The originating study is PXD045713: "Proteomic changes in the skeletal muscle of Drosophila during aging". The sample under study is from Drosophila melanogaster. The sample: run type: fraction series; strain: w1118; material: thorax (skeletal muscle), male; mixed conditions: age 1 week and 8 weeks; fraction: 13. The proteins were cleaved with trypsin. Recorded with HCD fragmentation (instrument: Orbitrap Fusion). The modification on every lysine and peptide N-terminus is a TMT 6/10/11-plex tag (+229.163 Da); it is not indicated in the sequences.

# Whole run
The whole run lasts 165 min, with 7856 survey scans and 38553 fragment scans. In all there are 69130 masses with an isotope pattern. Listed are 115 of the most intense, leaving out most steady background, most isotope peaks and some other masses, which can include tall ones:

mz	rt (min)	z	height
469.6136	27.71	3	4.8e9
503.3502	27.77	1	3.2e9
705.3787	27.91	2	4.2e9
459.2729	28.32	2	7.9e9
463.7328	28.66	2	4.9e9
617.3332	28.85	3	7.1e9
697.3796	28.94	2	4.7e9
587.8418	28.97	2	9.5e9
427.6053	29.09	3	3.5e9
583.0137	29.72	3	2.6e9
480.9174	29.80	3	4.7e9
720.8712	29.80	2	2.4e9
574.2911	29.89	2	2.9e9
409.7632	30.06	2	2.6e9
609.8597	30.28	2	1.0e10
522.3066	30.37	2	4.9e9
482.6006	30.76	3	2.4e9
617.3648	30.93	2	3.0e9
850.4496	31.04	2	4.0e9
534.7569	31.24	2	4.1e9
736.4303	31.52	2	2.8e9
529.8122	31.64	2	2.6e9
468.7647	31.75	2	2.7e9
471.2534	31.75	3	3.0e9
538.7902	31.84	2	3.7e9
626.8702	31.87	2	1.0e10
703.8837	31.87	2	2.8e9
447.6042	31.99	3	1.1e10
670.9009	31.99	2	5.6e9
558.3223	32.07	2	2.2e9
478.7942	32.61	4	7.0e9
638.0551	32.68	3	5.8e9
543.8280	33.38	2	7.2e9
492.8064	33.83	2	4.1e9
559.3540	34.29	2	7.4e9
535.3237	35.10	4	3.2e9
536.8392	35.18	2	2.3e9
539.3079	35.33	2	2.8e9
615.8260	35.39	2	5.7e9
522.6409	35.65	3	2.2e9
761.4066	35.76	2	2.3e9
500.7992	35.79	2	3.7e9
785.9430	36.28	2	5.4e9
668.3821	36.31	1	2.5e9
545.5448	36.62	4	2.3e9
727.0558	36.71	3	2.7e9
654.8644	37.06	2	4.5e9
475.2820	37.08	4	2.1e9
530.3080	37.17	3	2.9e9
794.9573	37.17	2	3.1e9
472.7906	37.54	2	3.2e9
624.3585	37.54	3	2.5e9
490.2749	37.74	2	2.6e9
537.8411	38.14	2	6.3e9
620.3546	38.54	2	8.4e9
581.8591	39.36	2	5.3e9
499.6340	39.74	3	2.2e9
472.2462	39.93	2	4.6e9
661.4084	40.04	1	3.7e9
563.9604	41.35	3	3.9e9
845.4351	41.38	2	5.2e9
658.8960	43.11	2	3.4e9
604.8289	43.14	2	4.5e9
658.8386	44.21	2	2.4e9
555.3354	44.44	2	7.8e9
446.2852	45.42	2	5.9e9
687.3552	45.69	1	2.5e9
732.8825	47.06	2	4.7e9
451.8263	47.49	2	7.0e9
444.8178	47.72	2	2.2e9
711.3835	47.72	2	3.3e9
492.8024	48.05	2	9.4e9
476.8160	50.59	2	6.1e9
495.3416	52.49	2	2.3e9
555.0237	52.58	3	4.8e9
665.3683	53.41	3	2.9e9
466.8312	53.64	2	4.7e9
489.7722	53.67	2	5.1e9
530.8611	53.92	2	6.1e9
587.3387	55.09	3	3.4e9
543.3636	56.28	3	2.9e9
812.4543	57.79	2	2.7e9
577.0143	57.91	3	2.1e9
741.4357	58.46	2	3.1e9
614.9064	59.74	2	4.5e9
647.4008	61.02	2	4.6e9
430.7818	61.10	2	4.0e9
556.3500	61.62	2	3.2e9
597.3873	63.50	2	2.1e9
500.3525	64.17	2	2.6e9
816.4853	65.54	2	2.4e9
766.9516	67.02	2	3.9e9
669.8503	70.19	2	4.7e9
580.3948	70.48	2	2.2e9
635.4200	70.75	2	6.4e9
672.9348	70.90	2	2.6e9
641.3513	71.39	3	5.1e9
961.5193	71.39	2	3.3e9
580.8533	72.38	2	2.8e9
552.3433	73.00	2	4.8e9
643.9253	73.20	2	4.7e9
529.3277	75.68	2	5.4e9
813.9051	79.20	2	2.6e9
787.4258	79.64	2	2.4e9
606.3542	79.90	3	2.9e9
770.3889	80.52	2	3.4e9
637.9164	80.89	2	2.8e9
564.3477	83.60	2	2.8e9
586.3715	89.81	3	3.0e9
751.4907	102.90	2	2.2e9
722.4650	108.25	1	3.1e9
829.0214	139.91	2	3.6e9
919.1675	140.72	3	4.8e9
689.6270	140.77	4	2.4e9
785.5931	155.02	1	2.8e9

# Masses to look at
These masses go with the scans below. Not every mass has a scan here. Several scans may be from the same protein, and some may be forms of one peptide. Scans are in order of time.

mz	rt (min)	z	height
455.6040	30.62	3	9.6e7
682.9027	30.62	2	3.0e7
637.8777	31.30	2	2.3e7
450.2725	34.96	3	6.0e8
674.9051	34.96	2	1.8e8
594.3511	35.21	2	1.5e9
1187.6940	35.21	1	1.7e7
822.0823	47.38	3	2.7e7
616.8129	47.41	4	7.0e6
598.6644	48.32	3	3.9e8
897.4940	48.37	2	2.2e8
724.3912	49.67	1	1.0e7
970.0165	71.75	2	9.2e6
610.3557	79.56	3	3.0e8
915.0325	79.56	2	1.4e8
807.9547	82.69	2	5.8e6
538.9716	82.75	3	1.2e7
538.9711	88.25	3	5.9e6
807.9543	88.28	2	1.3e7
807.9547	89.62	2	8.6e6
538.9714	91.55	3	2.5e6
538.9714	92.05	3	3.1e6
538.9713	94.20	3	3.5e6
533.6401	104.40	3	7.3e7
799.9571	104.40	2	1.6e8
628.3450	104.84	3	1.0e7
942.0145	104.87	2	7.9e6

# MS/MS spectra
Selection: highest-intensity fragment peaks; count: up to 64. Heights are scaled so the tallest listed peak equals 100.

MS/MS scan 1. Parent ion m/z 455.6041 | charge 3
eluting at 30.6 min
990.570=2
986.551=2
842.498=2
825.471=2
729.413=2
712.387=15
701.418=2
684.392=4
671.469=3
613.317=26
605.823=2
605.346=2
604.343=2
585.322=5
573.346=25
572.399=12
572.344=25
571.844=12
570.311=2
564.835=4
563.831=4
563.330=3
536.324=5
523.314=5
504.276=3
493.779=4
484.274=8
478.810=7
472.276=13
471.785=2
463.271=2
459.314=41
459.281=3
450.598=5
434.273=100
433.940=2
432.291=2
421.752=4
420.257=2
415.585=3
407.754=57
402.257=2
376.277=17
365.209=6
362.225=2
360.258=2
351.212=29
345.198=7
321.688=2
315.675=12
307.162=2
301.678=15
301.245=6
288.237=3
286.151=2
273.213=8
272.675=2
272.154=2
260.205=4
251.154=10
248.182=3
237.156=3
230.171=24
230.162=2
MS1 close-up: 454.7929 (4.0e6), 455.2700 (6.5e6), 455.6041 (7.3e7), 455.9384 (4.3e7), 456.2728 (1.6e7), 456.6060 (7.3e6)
Peak assignments: 434.273 is precursor-CH4SO+++; 459.314 is y2-CH4SO; 613.317 is b3-NH3; 230.171 is whole tag; 376.277 is y1; 712.387 is b4-NH3; 315.675 is b3++; 572.399 is y3-CH4SO; 251.154 is b2++; 484.274 is b2-NH3; 345.198 is b1; 365.209 is b4++; 523.314 is y2; 421.752 is b5++; 671.469 is y4-CH4SO; 307.162 is b3-NH3++; 825.471 is b5-NH3; 729.413 is b4; 701.418 is a4; 842.498 is b5
Candidates, best first: {"DREVIM(ox)K": "secure"}

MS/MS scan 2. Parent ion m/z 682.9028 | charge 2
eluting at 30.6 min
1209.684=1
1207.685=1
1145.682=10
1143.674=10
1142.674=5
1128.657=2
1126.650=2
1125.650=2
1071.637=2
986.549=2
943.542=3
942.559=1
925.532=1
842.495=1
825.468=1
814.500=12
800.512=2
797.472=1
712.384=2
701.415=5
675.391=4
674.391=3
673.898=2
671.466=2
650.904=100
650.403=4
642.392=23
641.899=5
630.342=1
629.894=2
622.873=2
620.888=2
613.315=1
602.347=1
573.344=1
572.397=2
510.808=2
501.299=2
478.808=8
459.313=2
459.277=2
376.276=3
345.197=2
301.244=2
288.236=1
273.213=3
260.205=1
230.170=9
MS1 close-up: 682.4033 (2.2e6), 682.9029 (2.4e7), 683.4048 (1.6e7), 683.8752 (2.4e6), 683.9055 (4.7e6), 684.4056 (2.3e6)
Same neutral mass as scan 1, in a different charge state and at about the same time. Recurring here: that scan's b1, b5 and y1.
Peak assignments: 650.904 is precursor-CH4SO++; 814.500 is a5; 230.170 is whole tag; 478.808 is y6-CH4SO++; 376.276 is y1; 674.391 is precursor-NH3++; 459.313 is y2-CH4SO; 501.299 is b2; 345.197 is b1; 800.512 is y5-CH4SO; 671.466 is y4-CH4SO; 510.808 is y6++; 673.898 is precursor-H2O++; 572.397 is y3-CH4SO; 712.384 is b4-NH3; 925.532 is b6-CH4SO; 630.342 is b3; 825.468 is b5-NH3; 613.315 is b3-NH3; 602.347 is a3; 842.495 is b5
Candidates, best first: {"DREVIM(ox)K": "probable"}

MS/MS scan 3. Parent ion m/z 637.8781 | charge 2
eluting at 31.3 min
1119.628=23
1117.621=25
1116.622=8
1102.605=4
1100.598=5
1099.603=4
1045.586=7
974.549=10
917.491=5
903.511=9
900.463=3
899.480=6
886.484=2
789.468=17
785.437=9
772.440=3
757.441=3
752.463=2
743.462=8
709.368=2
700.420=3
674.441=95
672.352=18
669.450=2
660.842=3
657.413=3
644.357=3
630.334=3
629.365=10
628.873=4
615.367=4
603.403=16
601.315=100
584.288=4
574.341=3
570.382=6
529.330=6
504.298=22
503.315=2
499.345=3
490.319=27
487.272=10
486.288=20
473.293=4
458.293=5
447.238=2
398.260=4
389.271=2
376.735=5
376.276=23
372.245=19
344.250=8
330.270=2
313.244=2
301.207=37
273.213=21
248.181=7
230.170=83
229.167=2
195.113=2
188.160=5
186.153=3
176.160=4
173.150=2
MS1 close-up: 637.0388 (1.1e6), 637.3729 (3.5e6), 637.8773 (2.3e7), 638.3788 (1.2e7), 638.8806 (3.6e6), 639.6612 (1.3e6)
Peak assignments: 601.315 is b4; 674.441 is y4; 230.170 is whole tag; 301.207 is b1; 490.319 is y2; 376.276 is y1; 273.213 is a1; 486.288 is b3; 372.245 is b2; 672.352 is b5; 789.468 is y5; 603.403 is y3; 974.549 is y7; 629.365 is precursor-NH3++; 903.511 is y6; 785.437 is b6; 344.250 is a2; 899.480 is b7; 458.293 is a3; 473.293 is y2-NH3; 584.288 is b4-NH3; 628.873 is precursor-H2O++; 772.440 is y5-NH3; 644.357 is a5; 757.441 is a6; 657.413 is y4-NH3; 886.484 is y6-NH3
Candidates, best first: {"AANDAINK": "secure"}

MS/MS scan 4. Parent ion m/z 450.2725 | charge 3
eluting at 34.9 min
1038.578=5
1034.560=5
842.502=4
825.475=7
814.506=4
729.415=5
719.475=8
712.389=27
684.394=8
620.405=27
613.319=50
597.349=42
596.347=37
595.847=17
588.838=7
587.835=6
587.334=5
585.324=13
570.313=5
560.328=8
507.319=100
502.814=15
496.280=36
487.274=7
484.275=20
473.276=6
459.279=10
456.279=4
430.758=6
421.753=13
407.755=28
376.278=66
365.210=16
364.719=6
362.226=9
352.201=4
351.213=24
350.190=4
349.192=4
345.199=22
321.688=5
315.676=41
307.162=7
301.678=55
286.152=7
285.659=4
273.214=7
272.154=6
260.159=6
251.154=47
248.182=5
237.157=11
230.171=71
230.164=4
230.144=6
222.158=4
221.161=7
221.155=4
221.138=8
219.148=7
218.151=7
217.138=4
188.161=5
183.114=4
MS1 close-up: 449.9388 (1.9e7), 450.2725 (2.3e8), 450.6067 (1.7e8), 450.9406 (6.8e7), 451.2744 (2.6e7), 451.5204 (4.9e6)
Compared with scan 1, this peptide measures about 15.99 Da lighter. Recurring here: that scan's b1, b2++, b3++, b4, b4++, b5, b5++ and y1. Shifted by that mass: that scan's y2 to 507.319.
Peak assignments: 507.319 is y2; 230.171 is whole tag; 376.278 is y1; 613.319 is b3-NH3; 251.154 is b2++; 315.676 is b3++; 712.389 is b4-NH3; 620.405 is y3; 345.199 is b1; 484.275 is b2-NH3; 365.210 is b4++; 502.814 is y6++; 421.753 is b5++; 719.475 is y4; 307.162 is b3-NH3++; 487.274 is b6++; 286.152 is int RE; 825.475 is b5-NH3; 729.415 is b4; 842.502 is b5; 814.506 is a5
Candidates, best first: {"DREVIMK": "secure"}

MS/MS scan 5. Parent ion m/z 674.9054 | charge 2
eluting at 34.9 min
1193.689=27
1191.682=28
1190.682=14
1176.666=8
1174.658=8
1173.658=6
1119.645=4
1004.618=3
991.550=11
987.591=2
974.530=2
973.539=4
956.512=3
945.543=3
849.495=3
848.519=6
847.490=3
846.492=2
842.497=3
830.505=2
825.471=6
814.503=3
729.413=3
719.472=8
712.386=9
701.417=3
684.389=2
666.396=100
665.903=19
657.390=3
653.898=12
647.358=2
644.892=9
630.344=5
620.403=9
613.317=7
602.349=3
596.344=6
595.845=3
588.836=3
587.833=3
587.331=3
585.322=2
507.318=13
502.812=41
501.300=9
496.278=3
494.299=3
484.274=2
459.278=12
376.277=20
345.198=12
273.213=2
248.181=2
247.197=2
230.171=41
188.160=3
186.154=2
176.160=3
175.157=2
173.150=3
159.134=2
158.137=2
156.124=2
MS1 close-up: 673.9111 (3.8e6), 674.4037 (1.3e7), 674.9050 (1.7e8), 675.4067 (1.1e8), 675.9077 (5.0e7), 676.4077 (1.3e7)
The same neutral mass as scan 4, at another charge and at about the same time. The peaks in common include that scan's b1, b4, b5, y1, y2, y3, y4 and y6++.
Peak assignments: 666.396 is precursor-NH3++; 502.812 is y6++; 230.171 is whole tag; 376.277 is y1; 665.903 is precursor-H2O++; 507.318 is y2; 345.198 is b1; 620.403 is y3; 501.300 is b2; 712.386 is b4-NH3; 719.472 is y4; 613.317 is b3-NH3; 825.471 is b5-NH3; 848.519 is y5; 630.344 is b3; 973.539 is b6; 842.497 is b5; 494.299 is y6-NH3++; 701.417 is a4; 602.349 is a3; 729.413 is b4; 956.512 is b6-NH3; 1004.618 is y6; 814.503 is a5; 945.543 is a6; 830.505 is y5-H2O; 484.274 is b2-NH3; 987.591 is y6-NH3
Candidates, best first: {"DREVIMK": "secure"}

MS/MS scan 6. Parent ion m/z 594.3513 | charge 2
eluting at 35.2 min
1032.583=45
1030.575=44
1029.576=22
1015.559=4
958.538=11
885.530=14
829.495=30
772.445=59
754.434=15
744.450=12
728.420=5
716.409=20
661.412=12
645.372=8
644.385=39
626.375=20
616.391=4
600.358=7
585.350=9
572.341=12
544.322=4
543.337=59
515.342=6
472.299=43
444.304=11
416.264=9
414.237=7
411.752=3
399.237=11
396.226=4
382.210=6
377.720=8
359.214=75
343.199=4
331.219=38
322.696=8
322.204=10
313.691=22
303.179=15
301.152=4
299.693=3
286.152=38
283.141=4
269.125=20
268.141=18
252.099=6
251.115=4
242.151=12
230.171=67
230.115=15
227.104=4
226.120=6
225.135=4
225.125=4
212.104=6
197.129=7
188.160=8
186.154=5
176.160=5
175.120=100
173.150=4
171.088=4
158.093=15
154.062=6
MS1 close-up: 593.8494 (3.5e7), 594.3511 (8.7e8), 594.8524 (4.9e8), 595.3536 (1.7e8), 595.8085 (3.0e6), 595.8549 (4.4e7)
Peak assignments: 175.120 is y1; 359.214 is b1; 230.171 is whole tag; 543.337 is b3; 772.445 is b5; 472.299 is b2; 644.385 is b4; 286.152 is y2-NH3; 331.219 is a1; 829.495 is y7; 626.375 is b4-H2O; 716.409 is y6; 754.434 is b5-H2O; 230.115 is int TQ; 303.179 is y2; 158.093 is y1-NH3; 885.530 is b6; 744.450 is a5; 242.151 is int QI; 444.304 is a2; 399.237 is y3-NH3; 585.350 is precursor-H2O++; 416.264 is y3; 645.372 is y5; 414.237 is int LATQ; 212.104 is int TQ-H2O; 515.342 is a3; 301.152 is int ATQ; 544.322 is y4; 283.141 is int ATQ-H2O; 616.391 is a4; 343.199 is int TQI
Candidates, best first: {"ELATQIQR": "secure"}

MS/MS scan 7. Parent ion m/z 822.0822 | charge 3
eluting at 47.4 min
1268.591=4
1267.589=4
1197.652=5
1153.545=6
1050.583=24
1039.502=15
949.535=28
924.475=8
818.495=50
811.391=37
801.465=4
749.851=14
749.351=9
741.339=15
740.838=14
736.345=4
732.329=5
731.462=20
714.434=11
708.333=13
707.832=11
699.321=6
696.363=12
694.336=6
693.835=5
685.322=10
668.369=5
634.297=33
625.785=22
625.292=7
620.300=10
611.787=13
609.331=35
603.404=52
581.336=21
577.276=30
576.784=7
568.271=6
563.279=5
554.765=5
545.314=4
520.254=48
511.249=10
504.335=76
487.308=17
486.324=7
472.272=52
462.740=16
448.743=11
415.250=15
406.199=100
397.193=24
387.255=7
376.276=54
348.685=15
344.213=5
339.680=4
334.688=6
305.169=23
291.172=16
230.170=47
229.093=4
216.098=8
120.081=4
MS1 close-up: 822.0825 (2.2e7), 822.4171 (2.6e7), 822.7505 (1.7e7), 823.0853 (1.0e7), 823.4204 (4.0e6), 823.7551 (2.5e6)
Peak assignments: 406.199 is b7++; 504.335 is y2; 376.276 is y1; 603.404 is y3; 472.272 is b4; 818.495 is y5; 520.254 is b9++; 230.170 is whole tag; 811.391 is b7; 609.331 is b5; 634.297 is b11++; 577.276 is b10++; 949.535 is y6; 397.193 is b7-H2O++; 1050.583 is y7; 305.169 is b5++; 625.785 is b11-NH3++; 581.336 is a5; 731.462 is y4; 487.308 is y2-NH3; 462.740 is b8++; 1039.502 is b9; 348.685 is b6++; 415.250 is b3; 749.851 is b13-H2O++ 13C; 708.333 is b12++ 13C; 696.363 is b6; 714.434 is y4-NH3; 707.832 is b12++; 511.249 is b9-H2O++; 749.351 is b13-H2O++; 216.098 is int SQ; 924.475 is b8; 625.292 is b11-H2O++; 387.255 is a3; 486.324 is y2-H2O; 699.321 is b12-NH3++; 568.271 is b10-H2O++; 1153.545 is b10; 1197.652 is y8; 344.213 is b2; 668.369 is a6; 120.081 is Imm-F; 1268.591 is b11 13C; 801.465 is y5-NH3; 1267.589 is b11; 339.680 is b6-H2O++; 229.093 is int NN
Candidates, best first: {"GGAGHSDLDNNFTMSQVQK": "secure"}

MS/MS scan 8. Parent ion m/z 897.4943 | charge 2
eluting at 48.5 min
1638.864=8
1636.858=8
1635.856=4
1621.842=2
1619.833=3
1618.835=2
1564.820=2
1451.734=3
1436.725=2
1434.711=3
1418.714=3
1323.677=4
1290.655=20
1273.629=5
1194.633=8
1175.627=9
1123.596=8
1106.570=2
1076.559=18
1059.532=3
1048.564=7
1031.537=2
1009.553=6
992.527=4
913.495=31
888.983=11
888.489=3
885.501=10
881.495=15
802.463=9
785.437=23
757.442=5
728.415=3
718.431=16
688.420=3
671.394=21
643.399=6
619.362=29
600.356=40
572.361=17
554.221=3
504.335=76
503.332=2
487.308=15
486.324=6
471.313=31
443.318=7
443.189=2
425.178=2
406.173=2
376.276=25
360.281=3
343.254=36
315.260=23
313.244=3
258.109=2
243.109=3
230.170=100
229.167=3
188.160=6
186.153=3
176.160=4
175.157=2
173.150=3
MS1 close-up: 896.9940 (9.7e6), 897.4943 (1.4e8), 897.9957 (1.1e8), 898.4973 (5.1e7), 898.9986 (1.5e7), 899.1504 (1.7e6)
Peak assignments: 230.170 is whole tag; 504.335 is y2; 600.356 is b3; 343.254 is b1; 913.495 is b6; 471.313 is b2; 619.362 is y3; 376.276 is y1; 315.260 is a1; 785.437 is b5; 671.394 is b4; 1290.655 is b9; 1076.559 is b7; 572.361 is a3; 718.431 is y4; 487.308 is y2-NH3; 881.495 is y5; 888.983 is precursor-NH3++; 885.501 is a6; 1175.627 is b8; 1194.633 is y8; 1123.596 is y7; 1048.564 is a7; 443.318 is a2; 643.399 is a4; 1009.553 is y6; 486.324 is y2-H2O; 1273.629 is b9-NH3; 757.442 is a5; 1323.677 is y9; 992.527 is y6-NH3; 1451.734 is y10; 1418.714 is b10; 1059.532 is b7-NH3; 1434.711 is y10-NH3; 888.489 is precursor-H2O++; 243.109 is int NQ; 443.189 is int QEAN; 1106.570 is y7-NH3; 406.173 is int NQY; 258.109 is int QE
Candidates, best first: {"LQEANQYVDQK": "secure"}

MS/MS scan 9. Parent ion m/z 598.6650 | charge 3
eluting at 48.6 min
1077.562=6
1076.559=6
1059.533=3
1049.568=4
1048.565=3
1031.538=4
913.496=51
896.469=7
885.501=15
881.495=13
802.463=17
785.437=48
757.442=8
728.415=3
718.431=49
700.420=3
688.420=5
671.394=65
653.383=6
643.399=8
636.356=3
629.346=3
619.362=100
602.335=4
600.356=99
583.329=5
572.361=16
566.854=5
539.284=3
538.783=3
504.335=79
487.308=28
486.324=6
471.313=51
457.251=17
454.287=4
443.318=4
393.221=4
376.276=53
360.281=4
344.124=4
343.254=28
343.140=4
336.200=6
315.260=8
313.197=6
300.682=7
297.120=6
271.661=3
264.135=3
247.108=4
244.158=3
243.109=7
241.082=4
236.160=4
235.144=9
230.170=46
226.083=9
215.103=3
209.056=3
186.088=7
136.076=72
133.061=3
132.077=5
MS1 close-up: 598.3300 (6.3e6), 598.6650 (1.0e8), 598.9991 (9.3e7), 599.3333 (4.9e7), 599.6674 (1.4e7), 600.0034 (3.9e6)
The same neutral mass as scan 8, at another charge and at about the same time. The peaks in common include that scan's b5, b6, b7, y1, y2, y3, y4 and y5.
Peak assignments: 619.362 is y3; 600.356 is b3; 504.335 is y2; 136.076 is Imm-Y; 671.394 is b4; 376.276 is y1; 913.496 is b6; 471.313 is b2; 718.431 is y4; 785.437 is b5; 230.170 is whole tag; 487.308 is y2-NH3; 343.254 is b1; 572.361 is a3; 885.501 is a6; 881.495 is y5; 643.399 is a4; 757.442 is a5; 315.260 is a1; 243.109 is int NQ; 186.088 is int AN; 896.469 is b6-NH3; 1077.562 is b7 13C; 653.383 is b4-H2O; 486.324 is y2-H2O; 1076.559 is b7; 583.329 is b3-NH3; 454.287 is b2-NH3; 602.335 is y3-NH3; 443.318 is a2; 1049.568 is a7 13C; 700.420 is y4-H2O; 1048.565 is a7; 244.158 is y2-NH3++; 215.103 is int VD; 1059.533 is b7-NH3
Candidates, best first: {"LQEANQYVDQK": "secure"}

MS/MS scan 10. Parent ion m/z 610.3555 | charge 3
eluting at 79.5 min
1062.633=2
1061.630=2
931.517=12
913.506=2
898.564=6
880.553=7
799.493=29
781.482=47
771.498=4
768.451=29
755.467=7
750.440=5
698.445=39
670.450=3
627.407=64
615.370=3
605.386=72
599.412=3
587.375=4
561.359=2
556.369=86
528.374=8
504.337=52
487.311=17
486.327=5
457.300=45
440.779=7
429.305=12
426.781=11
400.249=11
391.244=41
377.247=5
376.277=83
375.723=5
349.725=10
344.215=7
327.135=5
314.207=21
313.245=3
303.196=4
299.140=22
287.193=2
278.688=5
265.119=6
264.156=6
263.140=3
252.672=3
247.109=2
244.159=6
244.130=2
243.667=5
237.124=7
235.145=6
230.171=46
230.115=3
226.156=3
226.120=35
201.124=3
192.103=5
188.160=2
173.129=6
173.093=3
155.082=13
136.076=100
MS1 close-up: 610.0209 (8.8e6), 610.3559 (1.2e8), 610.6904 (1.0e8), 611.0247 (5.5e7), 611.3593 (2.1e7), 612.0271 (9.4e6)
Peak assignments: 136.076 is Imm-Y; 556.369 is b4; 376.277 is y1; 605.386 is y3; 627.407 is b5; 504.337 is y2; 781.482 is b7-H2O; 230.171 is whole tag; 457.300 is b3; 698.445 is b6; 226.120 is int AAT-H2O; 768.451 is y4; 799.493 is b7; 299.140 is int YY-CO; 487.311 is y2-NH3; 155.082 is int AT-H2O; 429.305 is a3; 931.517 is y5; 528.374 is a4; 880.553 is b8-H2O; 344.215 is b2; 237.124 is int YT-CO; 898.564 is b8; 265.119 is int YT; 235.145 is int VY-CO; 244.159 is y2-NH3++; 173.129 is int TV-CO; 327.135 is int YY; 375.723 is y4-H2O++; 750.440 is y4-H2O; 486.327 is y2-H2O; 303.196 is y3++; 587.375 is y3-H2O; 771.498 is a7; 599.412 is a5; 230.115 is int TQ; 670.450 is a6; 201.124 is int TV; 173.093 is int AT; 263.140 is int VY; 252.672 is y2++; 287.193 is b1; 1062.633 is b9 13C; 244.130 is int AAT; 913.506 is y5-H2O; 1061.630 is b9; 247.109 is int YT-H2O
Candidates, best first: {"GGLVAATVYYTQK": "secure"}

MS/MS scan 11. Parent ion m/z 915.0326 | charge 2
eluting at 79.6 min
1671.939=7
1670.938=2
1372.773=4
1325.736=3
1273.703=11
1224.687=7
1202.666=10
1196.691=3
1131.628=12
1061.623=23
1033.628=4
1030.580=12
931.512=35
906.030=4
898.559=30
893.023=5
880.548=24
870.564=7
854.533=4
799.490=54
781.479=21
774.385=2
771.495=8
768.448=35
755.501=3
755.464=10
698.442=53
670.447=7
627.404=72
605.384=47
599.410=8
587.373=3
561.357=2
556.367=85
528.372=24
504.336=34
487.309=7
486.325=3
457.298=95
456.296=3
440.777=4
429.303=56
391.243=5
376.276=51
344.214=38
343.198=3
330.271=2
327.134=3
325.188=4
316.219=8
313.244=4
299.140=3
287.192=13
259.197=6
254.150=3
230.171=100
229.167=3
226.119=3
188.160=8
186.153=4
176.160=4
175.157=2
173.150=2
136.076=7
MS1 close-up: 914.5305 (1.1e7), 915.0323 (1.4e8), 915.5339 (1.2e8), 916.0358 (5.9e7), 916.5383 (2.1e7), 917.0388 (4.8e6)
Same neutral mass as scan 10, in a different charge state and at about the same time. The peaks in common include that scan's b7, b8, b9, y1, y2, y3, y4 and y5.
Peak assignments: 230.171 is whole tag; 457.298 is b3; 556.367 is b4; 627.404 is b5; 429.303 is a3; 799.490 is b7; 698.442 is b6; 376.276 is y1; 605.384 is y3; 344.214 is b2; 931.512 is y5; 768.448 is y4; 504.336 is y2; 898.559 is b8; 880.548 is b8-H2O; 528.372 is a4; 1061.623 is b9; 781.479 is b7-H2O; 287.192 is b1; 1131.628 is y7; 1030.580 is y6; 1273.703 is y9; 1202.666 is y8; 316.219 is a2; 599.410 is a5; 771.495 is a7; 136.076 is Imm-Y; 487.309 is y2-NH3; 670.447 is a6; 1224.687 is b10; 870.564 is a8; 259.197 is a1; 1033.628 is a9; 906.030 is precursor-H2O++; 1372.773 is y10; 343.198 is int VAAT; 299.140 is int YY-CO; 486.325 is y2-H2O; 587.373 is y3-H2O; 327.134 is int YY; 1325.736 is b11; 1196.691 is a10
Candidates, best first: {"GGLVAATVYYTQK": "secure"}

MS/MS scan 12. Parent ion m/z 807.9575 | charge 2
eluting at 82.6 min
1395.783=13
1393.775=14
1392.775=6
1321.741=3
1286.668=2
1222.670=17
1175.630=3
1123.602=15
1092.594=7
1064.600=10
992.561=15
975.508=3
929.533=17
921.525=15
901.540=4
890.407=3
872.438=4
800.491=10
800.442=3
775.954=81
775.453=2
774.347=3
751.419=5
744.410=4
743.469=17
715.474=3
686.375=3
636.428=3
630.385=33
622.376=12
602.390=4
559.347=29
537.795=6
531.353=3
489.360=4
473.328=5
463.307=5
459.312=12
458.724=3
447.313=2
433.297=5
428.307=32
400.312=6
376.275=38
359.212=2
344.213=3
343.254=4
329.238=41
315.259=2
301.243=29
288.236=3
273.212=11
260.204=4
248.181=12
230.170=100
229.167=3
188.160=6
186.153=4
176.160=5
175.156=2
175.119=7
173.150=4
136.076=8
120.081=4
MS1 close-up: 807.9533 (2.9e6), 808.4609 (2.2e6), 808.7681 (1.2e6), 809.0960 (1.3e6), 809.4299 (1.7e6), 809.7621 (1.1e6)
Peak assignments: 230.170 is whole tag; 775.954 is precursor-CH4SO++; 329.238 is b1; 376.275 is y1; 630.385 is b4; 428.307 is b2; 301.243 is a1; 559.347 is b3; 1222.670 is y9-CH4SO; 743.469 is b5; 929.533 is b7; 1123.602 is y8-CH4SO; 992.561 is y7-CH4SO; 921.525 is y6-CH4SO; 622.376 is y3-CH4SO; 459.312 is y2-CH4SO; 800.491 is b6; 1064.600 is a8; 136.076 is Imm-Y; 1092.594 is b8; 400.312 is a2; 751.419 is y4-CH4SO; 901.540 is a7; 602.390 is a4; 872.438 is y5; 715.474 is a5; 531.353 is a3; 686.375 is y3; 1175.630 is b9-CH4SO; 1286.668 is y9
Candidates, best first: {"VVMALGEYM(ox)K": "secure"}

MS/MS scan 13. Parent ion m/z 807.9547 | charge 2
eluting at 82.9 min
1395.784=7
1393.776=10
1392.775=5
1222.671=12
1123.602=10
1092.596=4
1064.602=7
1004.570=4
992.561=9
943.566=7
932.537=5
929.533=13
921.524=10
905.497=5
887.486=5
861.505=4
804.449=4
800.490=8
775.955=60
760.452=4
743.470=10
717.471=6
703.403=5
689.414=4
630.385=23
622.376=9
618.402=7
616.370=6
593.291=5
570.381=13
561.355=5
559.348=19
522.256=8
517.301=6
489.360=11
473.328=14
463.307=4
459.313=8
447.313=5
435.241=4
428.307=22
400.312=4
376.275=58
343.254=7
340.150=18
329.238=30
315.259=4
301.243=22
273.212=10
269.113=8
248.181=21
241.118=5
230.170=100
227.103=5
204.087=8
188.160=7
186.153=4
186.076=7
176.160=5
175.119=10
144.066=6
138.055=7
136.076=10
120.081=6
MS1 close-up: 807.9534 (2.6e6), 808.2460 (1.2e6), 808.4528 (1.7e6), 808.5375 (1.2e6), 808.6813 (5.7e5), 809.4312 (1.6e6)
The same precursor as scan 12 and at about the same time. Recurring here: that scan's b2, b3, b4, b5, b6, b7, b8 and y1.
Peak assignments: 230.170 is whole tag; 775.955 is precursor-CH4SO++; 376.275 is y1; 329.238 is b1; 630.385 is b4; 301.243 is a1; 428.307 is b2; 559.348 is b3; 929.533 is b7; 1222.671 is y9-CH4SO; 743.470 is b5; 1123.602 is y8-CH4SO; 136.076 is Imm-Y; 921.524 is y6-CH4SO; 992.561 is y7-CH4SO; 622.376 is y3-CH4SO; 459.313 is y2-CH4SO; 800.490 is b6; 1064.602 is a8; 400.312 is a2; 1092.596 is b8
Candidates, best first: {"VVMALGEYM(ox)K": "secure"}

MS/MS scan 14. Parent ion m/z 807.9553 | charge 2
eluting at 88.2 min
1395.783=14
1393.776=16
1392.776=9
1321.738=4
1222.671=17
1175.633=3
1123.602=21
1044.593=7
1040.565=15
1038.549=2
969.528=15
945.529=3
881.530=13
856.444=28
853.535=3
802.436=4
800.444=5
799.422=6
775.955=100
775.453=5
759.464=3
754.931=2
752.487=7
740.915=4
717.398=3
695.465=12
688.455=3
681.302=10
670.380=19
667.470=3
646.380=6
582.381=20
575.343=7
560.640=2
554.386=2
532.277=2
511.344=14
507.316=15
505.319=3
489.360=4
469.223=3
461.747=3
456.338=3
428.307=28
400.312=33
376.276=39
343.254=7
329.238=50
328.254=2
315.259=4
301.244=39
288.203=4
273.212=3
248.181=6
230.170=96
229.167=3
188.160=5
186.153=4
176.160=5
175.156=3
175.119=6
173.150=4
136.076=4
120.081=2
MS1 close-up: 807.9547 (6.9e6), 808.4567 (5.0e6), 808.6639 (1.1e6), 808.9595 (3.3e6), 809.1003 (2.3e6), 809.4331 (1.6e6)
Same precursor as scan 13, but 5 min later. A modification may sit on another residue here, which would move the fragments between the two sites. Shared peaks include scan 13's b1, b2 and y1.
Peak assignments: 775.955 is precursor-CH4SO++; 230.170 is whole tag; 329.238 is b1; 376.276 is y1; 301.244 is a1; 400.312 is a2; 856.444 is y5; 428.307 is b2; 1123.602 is y8-CH4SO; 582.381 is b4-CH4SO; 670.380 is y3; 1222.671 is y9-CH4SO; 507.316 is y2; 969.528 is y6; 1040.565 is y7; 511.344 is b3-CH4SO; 881.530 is b7-CH4SO; 695.465 is b5-CH4SO; 575.343 is b3; 752.487 is b6-CH4SO; 1044.593 is b8-CH4SO; 799.422 is y4; 646.380 is b4; 136.076 is Imm-Y; 945.529 is b7; 759.464 is b5; 1175.633 is b9-CH4SO
Candidates, best first: {"VVM(ox)ALGEYMK": "secure"}

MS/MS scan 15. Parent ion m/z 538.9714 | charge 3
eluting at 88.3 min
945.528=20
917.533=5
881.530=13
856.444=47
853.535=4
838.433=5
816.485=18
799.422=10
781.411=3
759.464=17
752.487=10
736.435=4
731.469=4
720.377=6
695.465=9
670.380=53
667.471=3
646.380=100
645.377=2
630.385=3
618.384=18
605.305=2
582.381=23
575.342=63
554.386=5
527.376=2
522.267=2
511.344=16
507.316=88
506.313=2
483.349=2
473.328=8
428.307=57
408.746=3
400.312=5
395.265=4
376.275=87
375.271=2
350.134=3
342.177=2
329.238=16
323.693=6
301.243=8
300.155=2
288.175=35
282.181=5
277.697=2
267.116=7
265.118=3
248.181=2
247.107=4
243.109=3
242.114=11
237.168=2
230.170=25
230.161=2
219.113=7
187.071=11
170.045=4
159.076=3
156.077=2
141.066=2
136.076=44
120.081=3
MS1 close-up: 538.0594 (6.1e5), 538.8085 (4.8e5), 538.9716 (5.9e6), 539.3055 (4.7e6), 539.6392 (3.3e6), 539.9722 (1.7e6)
The same neutral mass as scan 13, in a different charge state, but 5 min later. A modification may sit on another residue here, which would move the fragments between the two sites. Shared peaks include that scan's b1, b2 and y1.
Peak assignments: 646.380 is b4; 507.316 is y2; 376.275 is y1; 575.342 is b3; 428.307 is b2; 670.380 is y3; 856.444 is y5; 136.076 is Imm-Y; 230.170 is whole tag; 582.381 is b4-CH4SO; 945.528 is b7; 816.485 is b6; 618.384 is a4; 759.464 is b5; 329.238 is b1; 511.344 is b3-CH4SO; 881.530 is b7-CH4SO; 187.071 is int GE; 752.487 is b6-CH4SO; 799.422 is y4; 695.465 is b5-CH4SO; 301.243 is a1; 400.312 is a2; 917.533 is a7; 838.433 is y5-H2O; 731.469 is a5; 159.076 is int GE-CO; 781.411 is y4-H2O; 350.134 is int GEY; 300.155 is int LGE
Candidates, best first: {"VVM(ox)ALGEYMK": "secure"}

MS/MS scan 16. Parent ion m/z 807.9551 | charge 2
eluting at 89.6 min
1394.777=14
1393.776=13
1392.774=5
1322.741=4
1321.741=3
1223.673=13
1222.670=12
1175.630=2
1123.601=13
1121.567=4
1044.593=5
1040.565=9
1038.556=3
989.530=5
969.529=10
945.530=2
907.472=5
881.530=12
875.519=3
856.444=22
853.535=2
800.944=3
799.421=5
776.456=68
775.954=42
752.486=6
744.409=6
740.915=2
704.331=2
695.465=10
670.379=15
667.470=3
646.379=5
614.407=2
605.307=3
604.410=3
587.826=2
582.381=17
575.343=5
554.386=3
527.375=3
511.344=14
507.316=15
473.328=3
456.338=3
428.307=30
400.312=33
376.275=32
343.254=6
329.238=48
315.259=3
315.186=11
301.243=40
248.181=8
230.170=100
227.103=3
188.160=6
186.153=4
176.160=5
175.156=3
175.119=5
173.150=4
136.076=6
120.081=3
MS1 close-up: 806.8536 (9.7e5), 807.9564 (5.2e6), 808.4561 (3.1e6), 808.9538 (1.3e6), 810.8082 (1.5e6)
The same precursor as scan 14. The peaks in common include that scan's b7, y1, y2, y3, y4, y5, y6 and y7.
Peak assignments: 230.170 is whole tag; 776.456 is precursor-CH4SO++ 13C; 329.238 is b1; 775.954 is precursor-CH4SO++; 301.243 is a1; 400.312 is a2; 376.275 is y1; 428.307 is b2; 856.444 is y5; 582.381 is b4-CH4SO; 507.316 is y2; 670.379 is y3; 511.344 is b3-CH4SO; 1123.601 is y8-CH4SO; 1223.673 is y9-CH4SO 13C; 1222.670 is y9-CH4SO; 881.530 is b7-CH4SO; 969.529 is y6; 695.465 is b5-CH4SO; 1040.565 is y7; 136.076 is Imm-Y; 752.486 is b6-CH4SO; 575.343 is b3; 799.421 is y4; 1044.593 is b8-CH4SO; 646.379 is b4; 1175.630 is b9-CH4SO; 945.530 is b7
Candidates, best first: {"VVM(ox)ALGEYMK": "secure"}

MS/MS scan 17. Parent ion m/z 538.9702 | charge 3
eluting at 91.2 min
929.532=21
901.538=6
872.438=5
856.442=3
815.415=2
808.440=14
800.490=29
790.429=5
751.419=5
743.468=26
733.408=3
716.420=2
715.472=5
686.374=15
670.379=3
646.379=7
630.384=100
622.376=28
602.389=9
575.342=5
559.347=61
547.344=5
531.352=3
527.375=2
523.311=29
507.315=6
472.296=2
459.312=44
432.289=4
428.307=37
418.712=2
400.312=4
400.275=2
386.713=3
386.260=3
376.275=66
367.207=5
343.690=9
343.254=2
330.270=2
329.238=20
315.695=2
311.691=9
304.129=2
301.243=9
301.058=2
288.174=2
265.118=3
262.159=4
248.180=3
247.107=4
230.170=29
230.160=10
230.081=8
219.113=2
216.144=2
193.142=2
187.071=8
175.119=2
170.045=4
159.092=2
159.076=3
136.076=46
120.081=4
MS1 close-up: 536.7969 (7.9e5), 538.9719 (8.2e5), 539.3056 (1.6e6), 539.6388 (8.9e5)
The same precursor as scan 15, but 3 min later. A modification may sit on another residue here, which would move the fragments between the two sites. The peaks in common include that scan's b1, b2 and y1.
Peak assignments: 630.384 is b4; 376.275 is y1; 559.347 is b3; 136.076 is Imm-Y; 459.312 is y2-CH4SO; 428.307 is b2; 230.170 is whole tag; 523.311 is y2; 800.490 is b6; 622.376 is y3-CH4SO; 743.468 is b5; 929.532 is b7; 329.238 is b1; 686.374 is y3; 808.440 is y5-CH4SO; 230.160 is y2-CH4SO++; 311.691 is y3-CH4SO++; 602.389 is a4; 301.243 is a1; 343.690 is y3++; 187.071 is int GE; 901.538 is a7; 872.438 is y5; 715.472 is a5; 751.419 is y4-CH4SO; 262.159 is y2++; 400.312 is a2; 531.352 is a3; 159.076 is int GE-CO; 815.415 is y4
Candidates, best first: {"VVMALGEYM(ox)K": "secure"}

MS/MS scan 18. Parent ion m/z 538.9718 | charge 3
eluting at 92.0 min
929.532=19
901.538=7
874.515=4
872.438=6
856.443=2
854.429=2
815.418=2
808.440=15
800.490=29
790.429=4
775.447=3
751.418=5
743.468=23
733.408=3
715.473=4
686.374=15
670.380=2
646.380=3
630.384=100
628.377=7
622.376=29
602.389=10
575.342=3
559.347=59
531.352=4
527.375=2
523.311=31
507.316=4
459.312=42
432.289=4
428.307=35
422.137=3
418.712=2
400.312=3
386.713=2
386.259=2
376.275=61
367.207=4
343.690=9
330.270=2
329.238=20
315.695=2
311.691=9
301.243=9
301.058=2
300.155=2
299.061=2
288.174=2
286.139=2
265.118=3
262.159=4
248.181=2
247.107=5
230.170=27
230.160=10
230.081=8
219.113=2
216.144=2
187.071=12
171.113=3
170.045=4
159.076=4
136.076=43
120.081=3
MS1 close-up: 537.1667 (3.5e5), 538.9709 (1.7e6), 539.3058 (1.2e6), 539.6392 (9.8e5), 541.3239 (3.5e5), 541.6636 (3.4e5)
Same precursor as scan 15, but 4 min later. A modification may sit on another residue here, which would move the fragments between the two sites. The peaks in common include scan 15's b1, b2 and y1.
Peak assignments: 630.384 is b4; 376.275 is y1; 559.347 is b3; 136.076 is Imm-Y; 459.312 is y2-CH4SO; 428.307 is b2; 523.311 is y2; 622.376 is y3-CH4SO; 800.490 is b6; 230.170 is whole tag; 743.468 is b5; 329.238 is b1; 929.532 is b7; 808.440 is y5-CH4SO; 686.374 is y3; 187.071 is int GE; 230.160 is y2-CH4SO++; 602.389 is a4; 311.691 is y3-CH4SO++; 301.243 is a1; 343.690 is y3++; 901.538 is a7; 872.438 is y5; 751.418 is y4-CH4SO; 159.076 is int GE-CO; 531.352 is a3; 262.159 is y2++; 715.473 is a5; 400.312 is a2; 171.113 is int LG; 815.418 is y4; 854.429 is y5-H2O; 300.155 is int LGE
Candidates, best first: {"VVMALGEYM(ox)K": "secure"}

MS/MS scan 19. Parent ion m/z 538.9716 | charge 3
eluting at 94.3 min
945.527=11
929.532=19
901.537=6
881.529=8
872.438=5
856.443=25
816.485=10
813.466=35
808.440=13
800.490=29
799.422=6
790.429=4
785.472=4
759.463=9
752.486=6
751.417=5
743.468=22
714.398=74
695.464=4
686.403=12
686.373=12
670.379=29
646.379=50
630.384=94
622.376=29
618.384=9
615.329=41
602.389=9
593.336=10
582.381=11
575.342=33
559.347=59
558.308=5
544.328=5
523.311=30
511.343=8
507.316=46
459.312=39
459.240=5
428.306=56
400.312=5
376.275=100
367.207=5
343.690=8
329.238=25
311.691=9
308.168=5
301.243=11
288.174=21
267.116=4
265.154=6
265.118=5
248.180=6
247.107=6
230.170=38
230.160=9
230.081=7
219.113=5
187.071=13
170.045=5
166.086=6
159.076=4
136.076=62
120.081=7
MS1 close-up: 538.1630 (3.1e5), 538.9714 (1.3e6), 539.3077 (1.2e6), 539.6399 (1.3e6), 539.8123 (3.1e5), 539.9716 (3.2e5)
The same precursor as scan 15, but 6 min later. Shared peaks include scan 15's b5, b6, b7, y1, y2, y3, y4 and y5.
Peak assignments: 376.275 is y1; 136.076 is Imm-Y; 428.306 is b2; 646.379 is b4; 507.316 is y2; 230.170 is whole tag; 575.342 is b3; 670.379 is y3; 329.238 is b1; 856.443 is y5; 945.527 is b7; 301.243 is a1; 582.381 is b4-CH4SO; 816.485 is b6; 618.384 is a4; 759.463 is b5; 511.343 is b3-CH4SO; 881.529 is b7-CH4SO; 752.486 is b6-CH4SO; 799.422 is y4; 400.312 is a2; 695.464 is b5-CH4SO
Candidates, best first: {"VVM(ox)ALGEYMK": "probable", "VVMALGEYM(ox)K": "outside chance"}
Same sequence; the site is what is uncertain.

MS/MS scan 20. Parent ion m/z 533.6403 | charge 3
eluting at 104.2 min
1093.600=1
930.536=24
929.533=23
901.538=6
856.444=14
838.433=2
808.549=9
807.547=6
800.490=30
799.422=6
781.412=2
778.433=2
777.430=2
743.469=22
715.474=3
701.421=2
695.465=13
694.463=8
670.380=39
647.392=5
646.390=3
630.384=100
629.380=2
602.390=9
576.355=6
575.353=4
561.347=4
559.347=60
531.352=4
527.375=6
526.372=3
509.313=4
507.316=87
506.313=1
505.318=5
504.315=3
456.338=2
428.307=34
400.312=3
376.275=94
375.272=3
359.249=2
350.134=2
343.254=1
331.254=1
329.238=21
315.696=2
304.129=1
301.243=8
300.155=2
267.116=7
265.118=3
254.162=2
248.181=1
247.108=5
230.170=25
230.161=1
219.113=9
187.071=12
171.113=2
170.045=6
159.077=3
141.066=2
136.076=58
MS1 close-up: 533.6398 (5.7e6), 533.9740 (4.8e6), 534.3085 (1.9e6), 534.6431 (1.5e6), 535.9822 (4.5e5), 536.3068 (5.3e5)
Relative to scan 17, the neutral mass is about 15.99 Da lighter. Shared peaks include that scan's b1, b2, b3, b4, b5, b6, b7 and y1. Shifted by that mass, divided by the ion's charge: that scan's y2 to 507.316, y2++ to 254.162, y3 to 670.380, y4 to 799.422, y5 to 856.444.
Peak assignments: 630.384 is b4; 376.275 is y1; 507.316 is y2; 559.347 is b3; 136.076 is Imm-Y; 670.380 is y3; 428.307 is b2; 800.490 is b6; 230.170 is whole tag; 930.536 is b7 13C; 929.533 is b7; 743.469 is b5; 329.238 is b1; 856.444 is y5; 187.071 is int GE; 602.390 is a4; 301.243 is a1; 901.538 is a7; 799.422 is y4; 531.352 is a3; 159.077 is int GE-CO; 400.312 is a2; 715.474 is a5; 300.155 is int LGE; 171.113 is int LG; 781.412 is y4-H2O; 838.433 is y5-H2O; 350.134 is int GEY; 359.249 is y1-NH3; 254.162 is y2++
Candidates, best first: {"VVMALGEYMK": "secure"}

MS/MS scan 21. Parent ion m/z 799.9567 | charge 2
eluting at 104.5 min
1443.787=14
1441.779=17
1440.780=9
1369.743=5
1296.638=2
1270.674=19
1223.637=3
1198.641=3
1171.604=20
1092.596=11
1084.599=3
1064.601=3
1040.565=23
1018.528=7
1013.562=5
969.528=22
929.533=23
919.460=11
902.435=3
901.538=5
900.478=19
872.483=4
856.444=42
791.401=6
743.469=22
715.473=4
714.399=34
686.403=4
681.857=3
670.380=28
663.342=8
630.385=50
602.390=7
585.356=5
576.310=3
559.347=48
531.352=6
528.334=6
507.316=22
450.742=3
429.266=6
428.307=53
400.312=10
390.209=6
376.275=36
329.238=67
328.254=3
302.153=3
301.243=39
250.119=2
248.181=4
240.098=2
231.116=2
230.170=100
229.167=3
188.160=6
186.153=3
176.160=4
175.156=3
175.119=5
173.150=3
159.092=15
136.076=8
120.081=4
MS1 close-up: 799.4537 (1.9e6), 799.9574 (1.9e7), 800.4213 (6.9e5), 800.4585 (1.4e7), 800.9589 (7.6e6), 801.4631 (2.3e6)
Same neutral mass as scan 20, in a different charge state and at about the same time. The peaks in common include that scan's b3, b4, b5, b7, y1, y2, y3 and y5.
Peak assignments: 230.170 is whole tag; 329.238 is b1; 428.307 is b2; 630.385 is b4; 559.347 is b3; 856.444 is y5; 301.243 is a1; 376.275 is y1; 670.380 is y3; 929.533 is b7; 1040.565 is y7; 507.316 is y2; 969.528 is y6; 743.469 is b5; 1171.604 is y8; 1270.674 is y9; 1092.596 is b8; 400.312 is a2; 136.076 is Imm-Y; 602.390 is a4; 531.352 is a3; 901.538 is a7; 715.473 is a5; 1223.637 is b9; 1064.601 is a8; 302.153 is int VMA; 231.116 is int VM
Candidates, best first: {"VVMALGEYMK": "secure"}

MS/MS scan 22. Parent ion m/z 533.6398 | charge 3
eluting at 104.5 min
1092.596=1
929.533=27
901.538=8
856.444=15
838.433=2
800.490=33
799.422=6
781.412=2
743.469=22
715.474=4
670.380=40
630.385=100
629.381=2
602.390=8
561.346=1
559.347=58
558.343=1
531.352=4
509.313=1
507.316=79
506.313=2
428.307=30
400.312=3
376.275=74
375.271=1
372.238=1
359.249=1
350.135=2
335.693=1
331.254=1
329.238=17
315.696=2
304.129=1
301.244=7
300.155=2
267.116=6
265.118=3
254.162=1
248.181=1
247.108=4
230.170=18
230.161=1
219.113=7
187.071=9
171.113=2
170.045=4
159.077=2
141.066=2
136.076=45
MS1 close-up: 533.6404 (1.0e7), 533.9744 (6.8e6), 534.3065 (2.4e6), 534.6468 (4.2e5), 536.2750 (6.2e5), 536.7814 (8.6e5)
Same neutral mass as scan 21, at another charge and at about the same time. Shared peaks include scan 21's b4, b5, b7, b8, y1, y2, y3 and y5.
Peak assignments: 630.385 is b4; 507.316 is y2; 376.275 is y1; 559.347 is b3; 136.076 is Imm-Y; 670.380 is y3; 800.490 is b6; 428.307 is b2; 929.533 is b7; 743.469 is b5; 230.170 is whole tag; 329.238 is b1; 856.444 is y5; 187.071 is int GE; 602.390 is a4; 901.538 is a7; 301.244 is a1; 799.422 is y4; 531.352 is a3; 715.474 is a5; 400.312 is a2; 838.433 is y5-H2O; 159.077 is int GE-CO; 171.113 is int LG; 781.412 is y4-H2O; 300.155 is int LGE; 350.135 is int GEY; 254.162 is y2++; 1092.596 is b8; 359.249 is y1-NH3; 335.693 is y3++
Candidates, best first: {"VVMALGEYMK": "secure"}

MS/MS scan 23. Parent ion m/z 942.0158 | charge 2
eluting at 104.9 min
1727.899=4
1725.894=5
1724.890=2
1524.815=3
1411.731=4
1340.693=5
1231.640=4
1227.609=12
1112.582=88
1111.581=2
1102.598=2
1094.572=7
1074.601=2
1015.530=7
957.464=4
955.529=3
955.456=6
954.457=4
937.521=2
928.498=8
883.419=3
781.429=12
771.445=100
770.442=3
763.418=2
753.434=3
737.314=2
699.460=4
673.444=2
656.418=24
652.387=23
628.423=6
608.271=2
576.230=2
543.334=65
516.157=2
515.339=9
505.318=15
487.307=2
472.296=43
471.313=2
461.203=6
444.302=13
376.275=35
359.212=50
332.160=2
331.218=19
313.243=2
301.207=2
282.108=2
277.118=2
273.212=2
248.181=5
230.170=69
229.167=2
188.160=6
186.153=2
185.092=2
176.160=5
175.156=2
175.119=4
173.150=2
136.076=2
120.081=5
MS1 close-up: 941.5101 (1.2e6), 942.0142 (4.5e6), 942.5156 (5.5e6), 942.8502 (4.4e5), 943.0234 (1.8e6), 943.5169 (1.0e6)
Peak assignments: 771.445 is b5; 1112.582 is y7; 230.170 is whole tag; 543.334 is b3; 359.212 is b1; 472.296 is b2; 376.275 is y1; 656.418 is b4; 652.387 is y3; 331.218 is a1; 505.318 is y2; 444.302 is a2; 1227.609 is y8; 781.429 is y4; 515.339 is a3; 928.498 is y5; 1015.530 is y6; 1094.572 is y7-H2O; 628.423 is a4; 461.203 is int PSFE; 1340.693 is y9; 120.081 is Imm-F; 1411.731 is y10; 1231.640 is b9; 955.529 is b7; 1524.815 is y11; 753.434 is b5-H2O; 763.418 is y4-H2O; 608.271 is int PSFEF; 277.118 is int FE; 1102.598 is b8; 937.521 is b7-H2O; 332.160 is int PSF; 737.314 is int PSFEFE; 185.092 is int PS; 1074.601 is a8; 487.307 is y2-H2O
Candidates, best first: {"ELAIDPSFEFEK": "secure"}

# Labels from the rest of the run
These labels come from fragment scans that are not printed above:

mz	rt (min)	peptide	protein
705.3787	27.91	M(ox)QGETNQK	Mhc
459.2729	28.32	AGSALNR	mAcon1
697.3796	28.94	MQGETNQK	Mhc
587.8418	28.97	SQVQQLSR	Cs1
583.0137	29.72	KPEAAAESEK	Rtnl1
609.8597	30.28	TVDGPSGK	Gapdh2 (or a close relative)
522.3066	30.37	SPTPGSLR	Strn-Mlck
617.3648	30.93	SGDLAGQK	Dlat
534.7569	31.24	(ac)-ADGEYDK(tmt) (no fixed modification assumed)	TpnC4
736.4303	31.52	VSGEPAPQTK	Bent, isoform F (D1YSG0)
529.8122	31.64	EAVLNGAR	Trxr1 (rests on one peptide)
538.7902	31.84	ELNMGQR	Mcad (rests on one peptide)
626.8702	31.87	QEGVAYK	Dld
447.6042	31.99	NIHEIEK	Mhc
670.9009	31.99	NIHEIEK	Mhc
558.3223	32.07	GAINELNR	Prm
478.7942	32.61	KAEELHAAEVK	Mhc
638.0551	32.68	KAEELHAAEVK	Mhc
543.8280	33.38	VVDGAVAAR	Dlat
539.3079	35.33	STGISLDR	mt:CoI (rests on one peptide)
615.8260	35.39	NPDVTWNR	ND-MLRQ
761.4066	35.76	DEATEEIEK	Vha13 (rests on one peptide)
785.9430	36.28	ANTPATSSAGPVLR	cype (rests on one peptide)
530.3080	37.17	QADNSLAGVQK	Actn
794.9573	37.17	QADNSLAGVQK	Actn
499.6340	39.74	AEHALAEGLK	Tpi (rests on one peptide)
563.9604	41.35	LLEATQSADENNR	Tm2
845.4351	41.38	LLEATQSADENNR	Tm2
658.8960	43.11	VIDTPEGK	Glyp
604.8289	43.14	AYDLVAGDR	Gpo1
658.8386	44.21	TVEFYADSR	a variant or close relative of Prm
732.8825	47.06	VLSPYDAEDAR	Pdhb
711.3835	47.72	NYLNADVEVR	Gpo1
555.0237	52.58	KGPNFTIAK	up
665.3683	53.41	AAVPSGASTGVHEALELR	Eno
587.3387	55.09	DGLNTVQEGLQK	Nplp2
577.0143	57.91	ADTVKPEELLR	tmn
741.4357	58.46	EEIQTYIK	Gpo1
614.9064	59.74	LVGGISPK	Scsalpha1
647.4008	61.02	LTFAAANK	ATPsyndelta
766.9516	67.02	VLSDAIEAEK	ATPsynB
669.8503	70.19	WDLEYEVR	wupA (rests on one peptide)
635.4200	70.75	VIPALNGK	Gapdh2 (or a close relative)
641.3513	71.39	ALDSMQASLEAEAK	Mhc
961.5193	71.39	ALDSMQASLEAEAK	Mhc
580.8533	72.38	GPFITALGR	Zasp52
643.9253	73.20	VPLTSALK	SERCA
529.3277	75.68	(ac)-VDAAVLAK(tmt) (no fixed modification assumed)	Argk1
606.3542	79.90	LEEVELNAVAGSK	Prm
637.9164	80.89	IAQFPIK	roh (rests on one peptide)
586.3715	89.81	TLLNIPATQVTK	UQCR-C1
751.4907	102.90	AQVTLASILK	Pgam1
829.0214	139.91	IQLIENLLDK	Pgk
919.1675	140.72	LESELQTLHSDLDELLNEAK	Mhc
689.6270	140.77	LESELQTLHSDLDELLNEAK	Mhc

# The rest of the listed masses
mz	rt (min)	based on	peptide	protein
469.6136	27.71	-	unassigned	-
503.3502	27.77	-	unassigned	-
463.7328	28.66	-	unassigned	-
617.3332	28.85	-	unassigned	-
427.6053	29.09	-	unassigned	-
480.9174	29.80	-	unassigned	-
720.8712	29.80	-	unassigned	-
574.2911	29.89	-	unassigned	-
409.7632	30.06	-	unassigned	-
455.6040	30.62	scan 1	DREVIM(ox)K	eIF4A
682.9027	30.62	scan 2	DREVIM(ox)K	eIF4A
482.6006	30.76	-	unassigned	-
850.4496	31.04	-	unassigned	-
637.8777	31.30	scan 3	AANDAINK	RH51979p (Q8IGD2)
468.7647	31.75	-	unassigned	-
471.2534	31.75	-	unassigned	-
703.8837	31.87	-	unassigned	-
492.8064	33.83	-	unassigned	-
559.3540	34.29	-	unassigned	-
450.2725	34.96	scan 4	DREVIMK	eIF4A
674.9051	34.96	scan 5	DREVIMK	eIF4A
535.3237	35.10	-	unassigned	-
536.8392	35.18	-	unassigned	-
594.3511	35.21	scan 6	ELATQIQR	eIF4A
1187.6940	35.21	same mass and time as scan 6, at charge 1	ELATQIQR	eIF4A
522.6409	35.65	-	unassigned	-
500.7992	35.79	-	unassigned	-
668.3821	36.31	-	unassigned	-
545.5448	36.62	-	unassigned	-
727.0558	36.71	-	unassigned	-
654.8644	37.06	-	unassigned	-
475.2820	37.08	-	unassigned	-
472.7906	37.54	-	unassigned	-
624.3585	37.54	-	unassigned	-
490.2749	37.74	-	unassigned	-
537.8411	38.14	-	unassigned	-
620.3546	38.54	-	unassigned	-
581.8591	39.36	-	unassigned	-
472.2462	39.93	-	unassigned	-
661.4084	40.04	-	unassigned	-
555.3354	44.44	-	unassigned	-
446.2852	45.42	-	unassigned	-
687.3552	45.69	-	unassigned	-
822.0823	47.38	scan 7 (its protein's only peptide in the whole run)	GGAGHSDLDNNFTMSQVQK	ATP-binding cassette sub-family F member 1 (Q9VYW4) (rests on one peptide)
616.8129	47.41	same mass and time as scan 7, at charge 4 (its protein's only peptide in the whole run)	GGAGHSDLDNNFTMSQVQK	ATP-binding cassette sub-family F member 1 (Q9VYW4) (rests on one peptide)
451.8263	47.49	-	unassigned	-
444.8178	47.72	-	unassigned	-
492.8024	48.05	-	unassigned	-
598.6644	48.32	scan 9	LQEANQYVDQK	RH51979p (Q8IGD2)
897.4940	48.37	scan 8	LQEANQYVDQK	RH51979p (Q8IGD2)
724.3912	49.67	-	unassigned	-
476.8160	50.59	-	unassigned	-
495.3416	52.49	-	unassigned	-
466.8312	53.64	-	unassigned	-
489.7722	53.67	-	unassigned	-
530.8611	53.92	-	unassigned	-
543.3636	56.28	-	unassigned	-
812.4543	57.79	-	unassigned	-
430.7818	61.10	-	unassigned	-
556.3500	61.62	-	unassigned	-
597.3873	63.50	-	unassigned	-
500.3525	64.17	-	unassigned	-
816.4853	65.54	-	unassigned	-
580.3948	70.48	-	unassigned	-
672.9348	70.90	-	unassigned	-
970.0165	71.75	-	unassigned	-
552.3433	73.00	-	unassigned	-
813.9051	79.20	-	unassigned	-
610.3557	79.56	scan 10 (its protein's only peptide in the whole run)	GGLVAATVYYTQK	QIL1 (rests on one peptide)
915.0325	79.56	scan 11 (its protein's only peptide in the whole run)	GGLVAATVYYTQK	QIL1 (rests on one peptide)
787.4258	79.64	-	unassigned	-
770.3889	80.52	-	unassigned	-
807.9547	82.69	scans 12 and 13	VVMALGEYM(ox)K	eIF4A
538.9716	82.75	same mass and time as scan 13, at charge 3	VVMALGEYM(ox)K	eIF4A
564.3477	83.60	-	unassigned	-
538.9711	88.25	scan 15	VVM(ox)ALGEYMK	eIF4A
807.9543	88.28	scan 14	VVM(ox)ALGEYMK	eIF4A
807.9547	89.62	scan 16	VVM(ox)ALGEYMK	eIF4A
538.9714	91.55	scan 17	VVMALGEYM(ox)K	eIF4A
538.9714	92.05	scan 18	VVMALGEYM(ox)K	eIF4A
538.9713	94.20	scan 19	VVM(ox)ALGEYMK (site uncertain)	eIF4A
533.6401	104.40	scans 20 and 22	VVMALGEYMK	eIF4A
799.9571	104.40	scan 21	VVMALGEYMK	eIF4A
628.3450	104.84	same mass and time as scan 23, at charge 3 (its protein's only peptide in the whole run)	ELAIDPSFEFEK	RpL24-like (rests on one peptide)
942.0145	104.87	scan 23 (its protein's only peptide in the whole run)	ELAIDPSFEFEK	RpL24-like (rests on one peptide)
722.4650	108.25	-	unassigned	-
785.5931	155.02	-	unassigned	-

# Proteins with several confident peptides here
- Scans 1, 2, 4, 5, 6, 12, 13, 14, 15, 16, 17, 18, 19, 20, 21 and 22: 3 peptides of Eukaryotic initiation factor 4A (eIF4A, Q02748). These scans cover residues 109-126 and 307-313 of its 403 residues.
- Scans 3, 8 and 9: 2 peptides of RH51979p (CG1648, Q8IGD2). These scans cover residues 154-161 and 196-206 of its 241 residues.